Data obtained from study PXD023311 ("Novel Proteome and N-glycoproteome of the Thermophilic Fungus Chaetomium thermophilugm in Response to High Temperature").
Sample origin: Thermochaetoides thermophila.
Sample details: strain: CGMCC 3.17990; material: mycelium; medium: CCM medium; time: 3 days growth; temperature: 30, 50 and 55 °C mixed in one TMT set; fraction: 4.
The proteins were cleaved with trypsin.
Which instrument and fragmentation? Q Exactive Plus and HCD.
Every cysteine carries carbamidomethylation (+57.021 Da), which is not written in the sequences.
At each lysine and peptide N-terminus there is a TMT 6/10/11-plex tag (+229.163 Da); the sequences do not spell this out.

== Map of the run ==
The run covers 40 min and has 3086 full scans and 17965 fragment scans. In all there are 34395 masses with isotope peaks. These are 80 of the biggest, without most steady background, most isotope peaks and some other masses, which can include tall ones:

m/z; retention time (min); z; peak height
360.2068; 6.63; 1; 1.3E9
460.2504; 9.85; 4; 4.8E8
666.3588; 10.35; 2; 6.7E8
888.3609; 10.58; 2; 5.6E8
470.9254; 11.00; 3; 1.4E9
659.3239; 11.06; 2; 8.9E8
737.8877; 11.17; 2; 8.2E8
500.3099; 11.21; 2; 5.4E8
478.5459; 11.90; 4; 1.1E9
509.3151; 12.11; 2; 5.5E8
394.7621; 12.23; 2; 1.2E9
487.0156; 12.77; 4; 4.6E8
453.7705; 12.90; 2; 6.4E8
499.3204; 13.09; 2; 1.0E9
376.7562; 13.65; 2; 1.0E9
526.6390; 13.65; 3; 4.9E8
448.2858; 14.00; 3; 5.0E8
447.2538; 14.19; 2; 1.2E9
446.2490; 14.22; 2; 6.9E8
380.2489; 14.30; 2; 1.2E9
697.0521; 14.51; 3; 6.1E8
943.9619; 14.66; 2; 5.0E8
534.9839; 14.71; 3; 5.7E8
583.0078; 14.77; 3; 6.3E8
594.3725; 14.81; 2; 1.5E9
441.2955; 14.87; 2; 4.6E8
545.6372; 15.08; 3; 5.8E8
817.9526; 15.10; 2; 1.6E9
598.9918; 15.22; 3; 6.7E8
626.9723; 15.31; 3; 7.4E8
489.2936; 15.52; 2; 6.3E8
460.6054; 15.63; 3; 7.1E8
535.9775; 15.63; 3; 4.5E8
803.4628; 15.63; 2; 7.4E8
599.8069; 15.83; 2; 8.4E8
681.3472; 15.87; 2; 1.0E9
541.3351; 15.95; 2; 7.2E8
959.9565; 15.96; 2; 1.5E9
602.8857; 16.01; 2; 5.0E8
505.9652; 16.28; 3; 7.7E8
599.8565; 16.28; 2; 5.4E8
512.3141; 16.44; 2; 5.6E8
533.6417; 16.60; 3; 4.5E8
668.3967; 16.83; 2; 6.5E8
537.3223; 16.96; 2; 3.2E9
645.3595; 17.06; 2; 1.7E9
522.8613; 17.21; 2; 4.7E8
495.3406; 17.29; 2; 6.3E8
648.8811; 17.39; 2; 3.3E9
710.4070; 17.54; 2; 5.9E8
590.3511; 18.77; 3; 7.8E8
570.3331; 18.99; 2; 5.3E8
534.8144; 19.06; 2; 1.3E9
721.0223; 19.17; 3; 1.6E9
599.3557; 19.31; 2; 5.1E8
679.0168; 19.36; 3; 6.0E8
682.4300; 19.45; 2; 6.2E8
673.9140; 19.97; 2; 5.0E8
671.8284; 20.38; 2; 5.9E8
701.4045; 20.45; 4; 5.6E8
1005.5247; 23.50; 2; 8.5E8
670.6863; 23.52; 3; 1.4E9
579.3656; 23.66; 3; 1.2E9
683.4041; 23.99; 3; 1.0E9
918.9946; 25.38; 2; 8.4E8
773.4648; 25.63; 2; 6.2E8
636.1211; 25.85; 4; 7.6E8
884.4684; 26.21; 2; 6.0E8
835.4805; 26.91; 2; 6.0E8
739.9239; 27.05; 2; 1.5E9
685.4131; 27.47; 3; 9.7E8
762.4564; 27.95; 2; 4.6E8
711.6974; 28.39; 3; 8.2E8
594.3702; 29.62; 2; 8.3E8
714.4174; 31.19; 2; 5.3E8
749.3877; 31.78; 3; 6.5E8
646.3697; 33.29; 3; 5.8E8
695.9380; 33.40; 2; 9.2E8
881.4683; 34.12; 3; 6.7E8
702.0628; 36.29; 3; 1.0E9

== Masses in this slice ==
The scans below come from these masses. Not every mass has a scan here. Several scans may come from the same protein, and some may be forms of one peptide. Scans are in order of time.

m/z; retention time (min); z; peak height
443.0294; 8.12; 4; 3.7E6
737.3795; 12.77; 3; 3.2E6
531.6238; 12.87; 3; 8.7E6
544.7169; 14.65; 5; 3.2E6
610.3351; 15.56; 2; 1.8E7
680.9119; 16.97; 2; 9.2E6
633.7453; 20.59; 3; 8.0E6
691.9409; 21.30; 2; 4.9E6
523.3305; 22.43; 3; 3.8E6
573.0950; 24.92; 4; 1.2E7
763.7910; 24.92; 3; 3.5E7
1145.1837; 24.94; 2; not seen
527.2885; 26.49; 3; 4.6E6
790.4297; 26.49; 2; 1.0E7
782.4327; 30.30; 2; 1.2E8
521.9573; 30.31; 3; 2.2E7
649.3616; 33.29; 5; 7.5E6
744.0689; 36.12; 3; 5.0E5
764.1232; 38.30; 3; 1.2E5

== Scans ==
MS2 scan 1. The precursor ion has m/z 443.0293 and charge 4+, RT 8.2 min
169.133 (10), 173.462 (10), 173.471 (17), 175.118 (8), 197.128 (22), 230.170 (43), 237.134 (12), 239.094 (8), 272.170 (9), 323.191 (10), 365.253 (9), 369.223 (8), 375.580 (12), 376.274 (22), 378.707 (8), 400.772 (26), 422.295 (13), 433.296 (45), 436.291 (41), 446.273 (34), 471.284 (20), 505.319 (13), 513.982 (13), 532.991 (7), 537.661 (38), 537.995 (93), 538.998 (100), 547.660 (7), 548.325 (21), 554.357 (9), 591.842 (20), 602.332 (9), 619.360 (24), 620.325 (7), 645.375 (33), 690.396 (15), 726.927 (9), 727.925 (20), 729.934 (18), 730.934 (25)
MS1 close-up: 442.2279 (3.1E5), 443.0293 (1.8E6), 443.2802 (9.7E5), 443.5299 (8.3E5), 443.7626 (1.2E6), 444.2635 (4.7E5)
Annotated peaks: cleaved tag at 230.170; y4(2+) at 323.191; b3(2+) at 365.253; b7(3+) at 375.580; y1 at 376.274; b4(2+) at 400.772; y2 at 433.296; b5(2+) at 436.291; b9(3+) at 446.273; y3 at 548.325; b7-NH3(2+) at 554.357; y10(2+) at 591.842; y4 at 645.375
ID: KAAAAPRPDGK - 99%

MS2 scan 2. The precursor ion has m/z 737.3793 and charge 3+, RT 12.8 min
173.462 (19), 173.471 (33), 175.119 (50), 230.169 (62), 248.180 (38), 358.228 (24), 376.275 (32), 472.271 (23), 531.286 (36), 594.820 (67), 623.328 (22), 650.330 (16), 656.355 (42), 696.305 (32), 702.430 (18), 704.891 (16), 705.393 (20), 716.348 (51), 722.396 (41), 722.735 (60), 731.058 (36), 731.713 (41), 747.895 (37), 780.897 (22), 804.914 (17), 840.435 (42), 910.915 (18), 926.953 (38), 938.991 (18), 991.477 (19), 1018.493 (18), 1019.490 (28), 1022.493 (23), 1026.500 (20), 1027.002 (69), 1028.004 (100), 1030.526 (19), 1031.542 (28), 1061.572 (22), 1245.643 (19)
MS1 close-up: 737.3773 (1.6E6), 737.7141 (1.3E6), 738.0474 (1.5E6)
Annotated peaks: y1 at 175.119; cleaved tag at 230.169; b1 at 358.228; y8(2+) at 594.820; b3 at 650.330; y6 at 716.348; b9(2+) at 747.895; y12(2+) at 780.897; b10(2+) at 804.914; b11(2+) at 840.435; y14(2+) at 926.953; b7 at 1022.493
ID: QYEVTGDKDNAPVCR - 99%

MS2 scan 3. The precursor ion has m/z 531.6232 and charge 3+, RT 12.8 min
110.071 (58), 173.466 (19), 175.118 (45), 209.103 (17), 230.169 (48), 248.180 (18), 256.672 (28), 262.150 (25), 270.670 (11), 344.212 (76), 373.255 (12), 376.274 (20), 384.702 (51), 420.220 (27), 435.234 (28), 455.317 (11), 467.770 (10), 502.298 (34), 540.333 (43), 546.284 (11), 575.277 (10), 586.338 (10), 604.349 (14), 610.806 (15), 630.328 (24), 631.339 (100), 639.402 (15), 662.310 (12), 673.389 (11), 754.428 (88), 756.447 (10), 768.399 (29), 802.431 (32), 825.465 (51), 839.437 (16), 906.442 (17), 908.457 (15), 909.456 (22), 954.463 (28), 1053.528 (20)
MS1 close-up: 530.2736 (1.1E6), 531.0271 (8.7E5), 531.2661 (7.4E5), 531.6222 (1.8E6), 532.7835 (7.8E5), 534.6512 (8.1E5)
Annotated peaks: Imm-H at 110.071; y1 at 175.118; AH internal at 209.103; cleaved tag at 230.169; b1 at 344.212; y3 at 373.255; y6(2+) at 384.702; y7(2+) at 420.220; y4 at 502.298; b3 at 540.333; b8(2+) at 546.284; b9(2+) at 610.806; y5 at 631.339; b4 at 639.402; b5 at 754.428; y6 at 768.399; b6 at 825.465; y7 at 839.437; y8 at 954.463; y9 at 1053.528
ID: NPVVDAHEEVVR - 99%

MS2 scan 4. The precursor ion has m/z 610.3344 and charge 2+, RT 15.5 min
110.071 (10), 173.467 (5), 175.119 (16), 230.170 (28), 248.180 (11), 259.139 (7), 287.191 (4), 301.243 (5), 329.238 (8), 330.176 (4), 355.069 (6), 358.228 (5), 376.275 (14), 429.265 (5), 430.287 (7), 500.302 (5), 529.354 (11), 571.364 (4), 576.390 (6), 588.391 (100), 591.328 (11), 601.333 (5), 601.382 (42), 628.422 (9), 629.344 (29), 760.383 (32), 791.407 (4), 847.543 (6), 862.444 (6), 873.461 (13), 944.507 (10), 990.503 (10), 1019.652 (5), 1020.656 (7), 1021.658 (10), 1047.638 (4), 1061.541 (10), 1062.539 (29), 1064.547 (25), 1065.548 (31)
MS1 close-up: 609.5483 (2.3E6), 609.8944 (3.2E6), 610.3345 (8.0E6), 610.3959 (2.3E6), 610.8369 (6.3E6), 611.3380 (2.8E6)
Annotated peaks: y1 at 175.119; cleaved tag at 230.170; y2-NH3 at 259.139; b1 at 287.191; y3-NH3 at 330.176; b2 at 358.228; b3 at 429.265; b4 at 500.302; y5 at 591.328; prec-H2O(2+) at 601.333; b5 at 629.344; b6 at 760.383; y7 at 791.407; y8 at 862.444; b7 at 873.461; b8 at 944.507
ID: GAAAEMIATR - 99%

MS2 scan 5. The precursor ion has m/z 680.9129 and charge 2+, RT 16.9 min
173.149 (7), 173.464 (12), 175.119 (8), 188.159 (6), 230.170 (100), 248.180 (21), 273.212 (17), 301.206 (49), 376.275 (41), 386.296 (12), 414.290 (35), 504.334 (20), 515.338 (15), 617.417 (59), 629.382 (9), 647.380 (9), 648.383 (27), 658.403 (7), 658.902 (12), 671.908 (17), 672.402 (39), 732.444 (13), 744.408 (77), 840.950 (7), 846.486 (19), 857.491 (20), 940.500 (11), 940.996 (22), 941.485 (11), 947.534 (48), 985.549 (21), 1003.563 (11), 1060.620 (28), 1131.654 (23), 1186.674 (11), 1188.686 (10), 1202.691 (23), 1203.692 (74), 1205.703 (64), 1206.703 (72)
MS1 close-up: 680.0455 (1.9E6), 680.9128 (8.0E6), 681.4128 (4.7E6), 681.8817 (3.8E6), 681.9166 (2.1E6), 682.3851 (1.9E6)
Annotated peaks: cleaved tag at 230.170; a1 at 273.212; b1 at 301.206; y1 at 376.275; a2 at 386.296; b2 at 414.290; y2 at 504.334; b3 at 515.338; y3 at 617.417; b4 at 629.382; prec-H2O(2+) at 671.908; prec-NH3(2+) at 672.402; y4 at 732.444; b5 at 744.408; y5 at 846.486; b6 at 857.491; y6 at 947.534; b7 at 985.549; y7 at 1060.620
ID: AITNDLQK - 99%

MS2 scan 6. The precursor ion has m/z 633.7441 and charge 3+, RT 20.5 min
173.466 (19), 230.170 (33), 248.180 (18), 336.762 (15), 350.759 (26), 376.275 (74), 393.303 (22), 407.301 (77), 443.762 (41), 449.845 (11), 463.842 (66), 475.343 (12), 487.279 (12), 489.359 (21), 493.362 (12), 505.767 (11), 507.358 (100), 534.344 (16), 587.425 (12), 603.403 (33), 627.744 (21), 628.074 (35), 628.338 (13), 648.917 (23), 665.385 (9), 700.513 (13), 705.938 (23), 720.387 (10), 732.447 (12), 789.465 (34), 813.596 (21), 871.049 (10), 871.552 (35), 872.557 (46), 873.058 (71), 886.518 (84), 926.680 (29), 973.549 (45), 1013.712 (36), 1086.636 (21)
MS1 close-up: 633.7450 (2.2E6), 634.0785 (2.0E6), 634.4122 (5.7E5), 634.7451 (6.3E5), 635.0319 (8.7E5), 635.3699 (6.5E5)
Annotated peaks: cleaved tag at 230.170; b2(2+) at 350.759; y1 at 376.275; b3(2+) at 407.301; y6(2+) at 443.762; b4(2+) at 463.842; y7(2+) at 487.279; y2 at 489.359; b5(2+) at 507.358; b1 at 587.425; y3 at 603.403; prec-H2O(3+) at 627.744; prec-NH3(3+) at 628.074; b8(2+) at 648.917; b2 at 700.513; b9(2+) at 705.938; y4 at 732.447; y5 at 789.465; b3 at 813.596; y6 at 886.518; b4 at 926.680; y7 at 973.549; b5 at 1013.712; y8 at 1086.636
ID: KIILSPGENIK - 99%

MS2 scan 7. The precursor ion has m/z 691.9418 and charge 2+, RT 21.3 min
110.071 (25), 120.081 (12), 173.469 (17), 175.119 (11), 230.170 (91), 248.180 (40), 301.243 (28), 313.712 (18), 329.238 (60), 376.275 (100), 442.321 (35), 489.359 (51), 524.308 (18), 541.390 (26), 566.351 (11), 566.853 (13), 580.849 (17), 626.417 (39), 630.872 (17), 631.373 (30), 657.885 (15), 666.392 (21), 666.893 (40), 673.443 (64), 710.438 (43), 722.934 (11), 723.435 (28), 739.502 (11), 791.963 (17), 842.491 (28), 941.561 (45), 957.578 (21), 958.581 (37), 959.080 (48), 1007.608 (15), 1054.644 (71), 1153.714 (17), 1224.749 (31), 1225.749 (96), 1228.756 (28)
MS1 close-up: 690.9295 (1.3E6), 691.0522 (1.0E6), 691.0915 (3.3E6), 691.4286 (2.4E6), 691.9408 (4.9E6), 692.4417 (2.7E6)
Annotated peaks: Imm-H at 110.071; cleaved tag at 230.170; a1 at 301.243; b1 at 329.238; y1 at 376.275; b2 at 442.321; y2 at 489.359; y3 at 626.417; y6 at 941.561; b7 at 1007.608; y7 at 1054.644
ID: VIDISHLK - 95%

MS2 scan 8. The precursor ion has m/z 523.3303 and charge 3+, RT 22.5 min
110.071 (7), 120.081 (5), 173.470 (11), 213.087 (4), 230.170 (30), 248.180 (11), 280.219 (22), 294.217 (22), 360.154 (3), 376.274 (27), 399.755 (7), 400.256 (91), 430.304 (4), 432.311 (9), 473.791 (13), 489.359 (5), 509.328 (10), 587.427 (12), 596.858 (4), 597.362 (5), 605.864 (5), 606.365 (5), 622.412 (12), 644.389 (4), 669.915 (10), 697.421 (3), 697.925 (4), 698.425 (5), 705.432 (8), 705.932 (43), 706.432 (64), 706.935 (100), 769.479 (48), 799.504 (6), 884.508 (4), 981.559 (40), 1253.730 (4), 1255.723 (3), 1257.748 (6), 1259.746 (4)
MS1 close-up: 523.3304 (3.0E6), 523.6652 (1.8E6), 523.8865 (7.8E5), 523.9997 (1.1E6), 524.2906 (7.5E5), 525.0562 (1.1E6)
Annotated peaks: Imm-F at 120.081; PD internal at 213.087; cleaved tag at 230.170; b1(2+) at 294.217; PDF internal at 360.154; y1 at 376.274; b3(2+) at 400.256; b4(2+) at 473.791; b1 at 587.427; b6(2+) at 596.858; b6(2+)+i at 597.362; y3 at 622.412; y4 at 769.479; b3 at 799.504; y5 at 884.508; y6 at 981.559
ID: KPDFVFK - 99%

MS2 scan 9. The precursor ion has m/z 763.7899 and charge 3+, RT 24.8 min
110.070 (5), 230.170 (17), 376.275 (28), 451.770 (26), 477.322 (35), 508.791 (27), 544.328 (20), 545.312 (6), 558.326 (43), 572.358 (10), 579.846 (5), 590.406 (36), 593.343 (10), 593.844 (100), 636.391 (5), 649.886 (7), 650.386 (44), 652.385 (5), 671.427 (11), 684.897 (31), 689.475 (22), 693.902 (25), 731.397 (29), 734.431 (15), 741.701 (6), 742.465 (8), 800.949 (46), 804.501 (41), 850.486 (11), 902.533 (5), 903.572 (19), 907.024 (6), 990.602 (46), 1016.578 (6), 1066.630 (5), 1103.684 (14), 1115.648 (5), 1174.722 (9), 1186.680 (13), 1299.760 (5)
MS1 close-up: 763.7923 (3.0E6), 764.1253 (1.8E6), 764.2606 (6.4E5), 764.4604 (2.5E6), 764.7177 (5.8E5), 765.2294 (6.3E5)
Annotated peaks: cleaved tag at 230.170; y1 at 376.275; b4(2+) at 451.770; y2 at 477.322; b5(2+) at 508.791; b6(2+) at 558.326; y3 at 590.406; b7(2+) at 593.844; b8(2+) at 650.386; b9-H2O(2+) at 684.897; y4 at 689.475; b9(2+) at 693.902; b10-H2O(2+) at 734.431; b11(2+) at 800.949; y5 at 804.501; b12(2+) at 850.486; b4 at 902.533; y6 at 903.572; b13(2+) at 907.024; y7 at 990.602; b5 at 1016.578; y8 at 1103.684; b6 at 1115.648; y9 at 1174.722; b7 at 1186.680; b8 at 1299.760
ID: KEADNVAISVDVLTK - 99%

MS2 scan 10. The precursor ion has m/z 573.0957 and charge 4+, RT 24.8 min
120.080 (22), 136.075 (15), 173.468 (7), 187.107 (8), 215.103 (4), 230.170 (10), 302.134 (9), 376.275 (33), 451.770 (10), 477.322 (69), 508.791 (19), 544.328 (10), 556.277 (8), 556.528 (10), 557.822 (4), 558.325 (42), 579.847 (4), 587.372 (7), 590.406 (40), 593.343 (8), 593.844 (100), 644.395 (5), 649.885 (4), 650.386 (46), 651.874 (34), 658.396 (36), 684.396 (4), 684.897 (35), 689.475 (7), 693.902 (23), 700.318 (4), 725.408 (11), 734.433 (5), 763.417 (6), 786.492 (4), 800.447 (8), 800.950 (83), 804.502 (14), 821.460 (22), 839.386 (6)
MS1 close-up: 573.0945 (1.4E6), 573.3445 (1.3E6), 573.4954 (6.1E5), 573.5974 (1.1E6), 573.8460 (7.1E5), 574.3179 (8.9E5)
The same neutral mass as scan 9, in a different charge state and at about the same time. Shared peaks include that scan's b8(2+), b9(2+), b11(2+), y1, y2, y3, y4 and y5.
Annotated peaks: SV internal at 187.107; VD internal at 215.103; cleaved tag at 230.170; SVD internal at 302.134; y1 at 376.275; b4(2+) at 451.770; y2 at 477.322; b5(2+) at 508.791; b6(2+) at 558.325; y3 at 590.406; b7(2+) at 593.844; b8(2+) at 650.386; b9-H2O(2+) at 684.897; y4 at 689.475; b9(2+) at 693.902; b10-H2O(2+) at 734.433; y5-H2O at 786.492; b11(2+) at 800.950; y5 at 804.502
ID: KEADNVAISVDVLTK - 99%

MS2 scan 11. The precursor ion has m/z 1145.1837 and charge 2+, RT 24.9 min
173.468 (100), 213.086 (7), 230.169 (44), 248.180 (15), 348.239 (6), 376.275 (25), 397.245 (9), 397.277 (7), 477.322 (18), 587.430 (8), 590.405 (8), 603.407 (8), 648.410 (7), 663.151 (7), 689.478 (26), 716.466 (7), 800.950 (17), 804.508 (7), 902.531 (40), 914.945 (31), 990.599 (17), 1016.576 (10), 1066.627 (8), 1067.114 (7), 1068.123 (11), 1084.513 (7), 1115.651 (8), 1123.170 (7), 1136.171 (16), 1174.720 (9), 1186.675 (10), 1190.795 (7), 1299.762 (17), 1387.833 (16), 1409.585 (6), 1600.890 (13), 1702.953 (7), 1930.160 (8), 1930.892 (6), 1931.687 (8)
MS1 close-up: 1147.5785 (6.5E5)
The same neutral mass as scan 10, in a different charge state and at about the same time. Shared peaks include scan 10's b11(2+), y1, y2, y3, y4 and y5.
Annotated peaks: cleaved tag at 230.169; y1 at 376.275; y2 at 477.322; b1 at 587.430; y3 at 590.405; y4 at 689.478; b2 at 716.466; b11(2+) at 800.950; y5 at 804.508; b4 at 902.531; y7 at 990.599; b5 at 1016.576; b6 at 1115.651; prec-H2O(2+) at 1136.171; y9 at 1174.720; b7 at 1186.675; b8 at 1299.762; y11 at 1387.833; b11 at 1600.890; y14 at 1702.953
ID: KEADNVAISVDVLTK - 99%

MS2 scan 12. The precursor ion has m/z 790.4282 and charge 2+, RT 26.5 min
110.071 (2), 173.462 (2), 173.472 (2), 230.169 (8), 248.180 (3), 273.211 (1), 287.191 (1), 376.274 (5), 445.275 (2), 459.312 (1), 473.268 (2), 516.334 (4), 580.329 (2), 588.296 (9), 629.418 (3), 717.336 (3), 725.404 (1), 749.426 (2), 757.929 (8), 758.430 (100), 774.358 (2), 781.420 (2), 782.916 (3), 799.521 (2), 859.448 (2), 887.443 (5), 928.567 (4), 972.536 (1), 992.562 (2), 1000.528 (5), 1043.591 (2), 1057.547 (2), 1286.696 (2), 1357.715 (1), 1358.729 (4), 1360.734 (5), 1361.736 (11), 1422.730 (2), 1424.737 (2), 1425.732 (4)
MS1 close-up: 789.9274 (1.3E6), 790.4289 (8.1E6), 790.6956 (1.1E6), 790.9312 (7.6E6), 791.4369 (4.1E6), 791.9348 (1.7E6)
Annotated peaks: cleaved tag at 230.169; b1 at 287.191; y1 at 376.274; a2 at 445.275; y2-CH4SO at 459.312; b2 at 473.268; y3-CH4SO at 516.334; y3 at 580.329; b3 at 588.296; y4-CH4SO at 629.418; b4 at 717.336; prec-CH4SO(2+) at 758.430; b5 at 774.358; prec-H2O(2+) at 781.420; y6-CH4SO at 799.521; a6 at 859.448; b6 at 887.443; y7-CH4SO at 928.567; a7 at 972.536; y7 at 992.562; b7 at 1000.528; y8-CH4SO at 1043.591; b8 at 1057.547
ID: GWDEGLLGM[Oxidation]K - 95%; else GWDEAVLGM[Oxidation]K - 5%
Different peptides fit this precursor.

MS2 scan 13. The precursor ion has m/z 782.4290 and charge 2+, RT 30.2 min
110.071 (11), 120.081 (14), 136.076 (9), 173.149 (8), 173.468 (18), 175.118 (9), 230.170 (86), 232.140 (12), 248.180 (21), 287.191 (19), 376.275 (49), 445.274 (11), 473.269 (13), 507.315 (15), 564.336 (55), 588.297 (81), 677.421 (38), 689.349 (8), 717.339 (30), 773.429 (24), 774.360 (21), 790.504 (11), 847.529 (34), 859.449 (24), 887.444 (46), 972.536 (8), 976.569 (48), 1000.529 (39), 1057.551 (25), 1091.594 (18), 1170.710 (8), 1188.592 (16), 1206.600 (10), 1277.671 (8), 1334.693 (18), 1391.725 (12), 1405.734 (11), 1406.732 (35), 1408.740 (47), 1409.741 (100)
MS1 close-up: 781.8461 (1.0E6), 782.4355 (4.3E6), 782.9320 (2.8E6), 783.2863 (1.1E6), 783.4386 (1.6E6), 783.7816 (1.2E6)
Compared with scan 12, the neutral mass is about 16.00 Da lighter. Recurring here: scan 12's b2, b3, b4, b5, b6, b7, b8 and y1. Moved by the same mass: scan 12's y3 to 564.336, y7 to 976.569.
Annotated peaks: cleaved tag at 230.170; b1 at 287.191; y1 at 376.275; a2 at 445.274; b2 at 473.269; y2 at 507.315; y3 at 564.336; b3 at 588.297; y4 at 677.421; a4 at 689.349; b4 at 717.339; prec-H2O(2+) at 773.429; b5 at 774.360; y5 at 790.504; y6 at 847.529; a6 at 859.449; b6 at 887.444; a7 at 972.536; y7 at 976.569; b7 at 1000.529; b8 at 1057.551; y8 at 1091.594; b9 at 1188.592; y9 at 1277.671
ID: GWDEGLLGMK - 99%

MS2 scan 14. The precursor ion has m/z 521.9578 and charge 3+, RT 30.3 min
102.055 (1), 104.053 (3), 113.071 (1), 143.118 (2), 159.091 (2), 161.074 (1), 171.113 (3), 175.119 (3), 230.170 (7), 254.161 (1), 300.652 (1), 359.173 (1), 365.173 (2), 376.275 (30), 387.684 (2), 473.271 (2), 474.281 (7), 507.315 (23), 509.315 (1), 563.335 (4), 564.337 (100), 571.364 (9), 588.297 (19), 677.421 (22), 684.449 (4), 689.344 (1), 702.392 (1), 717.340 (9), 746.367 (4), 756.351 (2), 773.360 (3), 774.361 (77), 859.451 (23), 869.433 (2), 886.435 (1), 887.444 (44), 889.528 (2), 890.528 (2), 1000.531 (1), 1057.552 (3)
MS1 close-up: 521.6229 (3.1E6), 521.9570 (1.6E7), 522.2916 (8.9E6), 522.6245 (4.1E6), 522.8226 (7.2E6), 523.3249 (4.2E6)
Same neutral mass as scan 13, in a different charge state and at about the same time. Recurring here: scan 13's b5, b6, b7, b8, y1, y2, y3 and y4.
Annotated peaks: Imm-E at 102.055; Imm-M at 104.053; GL-CO internal at 143.118; Imm-W at 159.091; GL internal at 171.113; cleaved tag at 230.170; y2(2+) at 254.161; y1 at 376.275; b2 at 473.271; y2 at 507.315; y3 at 564.337; b3 at 588.297; y4 at 677.421; a4 at 689.344; b4 at 717.340; a5 at 746.367; b5-H2O at 756.351; b5 at 774.361; a6 at 859.451; b6-H2O at 869.433; b6 at 887.444; b7 at 1000.531; b8 at 1057.552
ID: GWDEGLLGMK - 99%

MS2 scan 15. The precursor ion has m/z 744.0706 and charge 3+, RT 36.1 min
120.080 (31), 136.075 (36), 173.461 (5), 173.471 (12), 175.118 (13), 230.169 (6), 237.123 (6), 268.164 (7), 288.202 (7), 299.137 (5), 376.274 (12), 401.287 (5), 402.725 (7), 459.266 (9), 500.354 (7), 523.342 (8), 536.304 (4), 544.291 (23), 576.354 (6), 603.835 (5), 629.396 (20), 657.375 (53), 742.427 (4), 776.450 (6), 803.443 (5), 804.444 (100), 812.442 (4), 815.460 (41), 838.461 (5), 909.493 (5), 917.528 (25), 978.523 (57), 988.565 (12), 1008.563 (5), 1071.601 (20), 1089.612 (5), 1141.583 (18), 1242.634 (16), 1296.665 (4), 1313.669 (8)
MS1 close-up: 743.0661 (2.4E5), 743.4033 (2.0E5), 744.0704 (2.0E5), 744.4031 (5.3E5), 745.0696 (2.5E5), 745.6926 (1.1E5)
Annotated peaks: Imm-F at 120.080; Imm-Y at 136.075; y1 at 175.118; cleaved tag at 230.169; y2 at 288.202; y3 at 401.287; y4 at 500.354; b3 at 544.291; y5 at 629.396; b4 at 657.375; a5 at 776.450; b5 at 804.444; y7 at 815.460; b6 at 917.528; y8 at 978.523; b7 at 988.565; b8-H2O at 1071.601; b8 at 1089.612; y9 at 1141.583; y10 at 1242.634; y11 at 1313.669
ID: QADLFLATYYAN[Deamidated]EVLLR - 98%

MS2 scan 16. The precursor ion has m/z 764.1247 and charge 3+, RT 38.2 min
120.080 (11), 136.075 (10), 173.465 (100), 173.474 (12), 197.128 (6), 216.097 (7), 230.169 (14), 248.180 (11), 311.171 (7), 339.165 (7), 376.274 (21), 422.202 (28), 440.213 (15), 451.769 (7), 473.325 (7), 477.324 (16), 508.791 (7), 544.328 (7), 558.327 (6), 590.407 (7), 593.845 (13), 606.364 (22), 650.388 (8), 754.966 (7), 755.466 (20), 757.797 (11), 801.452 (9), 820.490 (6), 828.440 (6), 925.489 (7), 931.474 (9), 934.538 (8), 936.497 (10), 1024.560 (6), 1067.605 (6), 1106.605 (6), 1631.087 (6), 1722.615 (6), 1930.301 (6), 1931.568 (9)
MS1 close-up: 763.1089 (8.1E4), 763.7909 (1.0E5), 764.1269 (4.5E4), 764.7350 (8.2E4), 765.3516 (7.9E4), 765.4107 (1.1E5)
Annotated peaks: cleaved tag at 230.169; y1 at 376.274; b4(2+) at 451.769; y2 at 477.324; b5(2+) at 508.791; b6(2+) at 558.327; y3 at 590.407; b7(2+) at 593.845; b8(2+) at 650.388
ID: KEADNVAISVDVLTK via the M+1 peak - 99%

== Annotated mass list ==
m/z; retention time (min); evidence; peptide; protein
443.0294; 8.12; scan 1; KAAAAPRPDGK; Uncharacterized protein (G0S7X0)
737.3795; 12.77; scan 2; QYEVTGDKDNAPVCR; Putative curved DNA-binding protein (G0S4S7)
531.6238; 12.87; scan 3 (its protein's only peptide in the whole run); NPVVDAHEEVVR; adenosine deaminase (G0SA49) (rests on one peptide)
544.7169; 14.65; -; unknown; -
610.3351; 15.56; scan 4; GAAAEMIATR; Uncharacterized protein (G0SE67)
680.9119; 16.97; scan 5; AITNDLQK; Uncharacterized protein (G0SE67)
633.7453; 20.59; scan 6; KIILSPGENIK; Putative curved DNA-binding protein (G0S4S7)
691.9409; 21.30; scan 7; VIDISHLK; Uncharacterized protein (G0S7X0)
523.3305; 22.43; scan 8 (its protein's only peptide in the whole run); KPDFVFK; DNA-directed RNA polymerase subunit (G0S9C1) (rests on one peptide)
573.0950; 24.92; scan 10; KEADNVAISVDVLTK; Putative curved DNA-binding protein (G0S4S7)
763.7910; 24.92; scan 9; KEADNVAISVDVLTK; Putative curved DNA-binding protein (G0S4S7)
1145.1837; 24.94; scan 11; KEADNVAISVDVLTK; Putative curved DNA-binding protein (G0S4S7)
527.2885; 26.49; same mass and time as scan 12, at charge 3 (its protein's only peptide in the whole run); GWDEGLLGM[Oxidation]K; peptidylprolyl isomerase (G0SH14) (rests on one peptide)
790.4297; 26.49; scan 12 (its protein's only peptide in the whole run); GWDEGLLGM[Oxidation]K; peptidylprolyl isomerase (G0SH14) (rests on one peptide)
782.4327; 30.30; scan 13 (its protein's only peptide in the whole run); GWDEGLLGMK; peptidylprolyl isomerase (G0SH14) (rests on one peptide)
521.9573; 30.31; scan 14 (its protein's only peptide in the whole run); GWDEGLLGMK; peptidylprolyl isomerase (G0SH14) (rests on one peptide)
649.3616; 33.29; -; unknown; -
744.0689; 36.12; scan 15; QADLFLATYYAN[Deamidated]EVLLR; Putative curved DNA-binding protein (G0S4S7)
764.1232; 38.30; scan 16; KEADNVAISVDVLTK via the M+1 peak; Putative curved DNA-binding protein (G0S4S7)

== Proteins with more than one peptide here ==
- Scans 1 and 7: 2 peptides of Uncharacterized protein (CTHT_0037280, G0S7X0, Chaetomium thermophilum). These scans cover residues 36-46 and 127-134 of its 391 residues.
- Scans 2, 6, 9, 10, 11, 15 and 16: 4 peptides of Putative curved DNA-binding protein (CTHT_0023380, G0S4S7, Chaetomium thermophilum). These scans cover residues 6-20, 142-158, 222-232 and 322-336 of its 415 residues.
- Scans 4 and 5: 2 peptides of Uncharacterized protein (CTHT_0062650, G0SE67, Chaetomium thermophilum). These scans cover residues 112-119 and 224-233 of its 716 residues.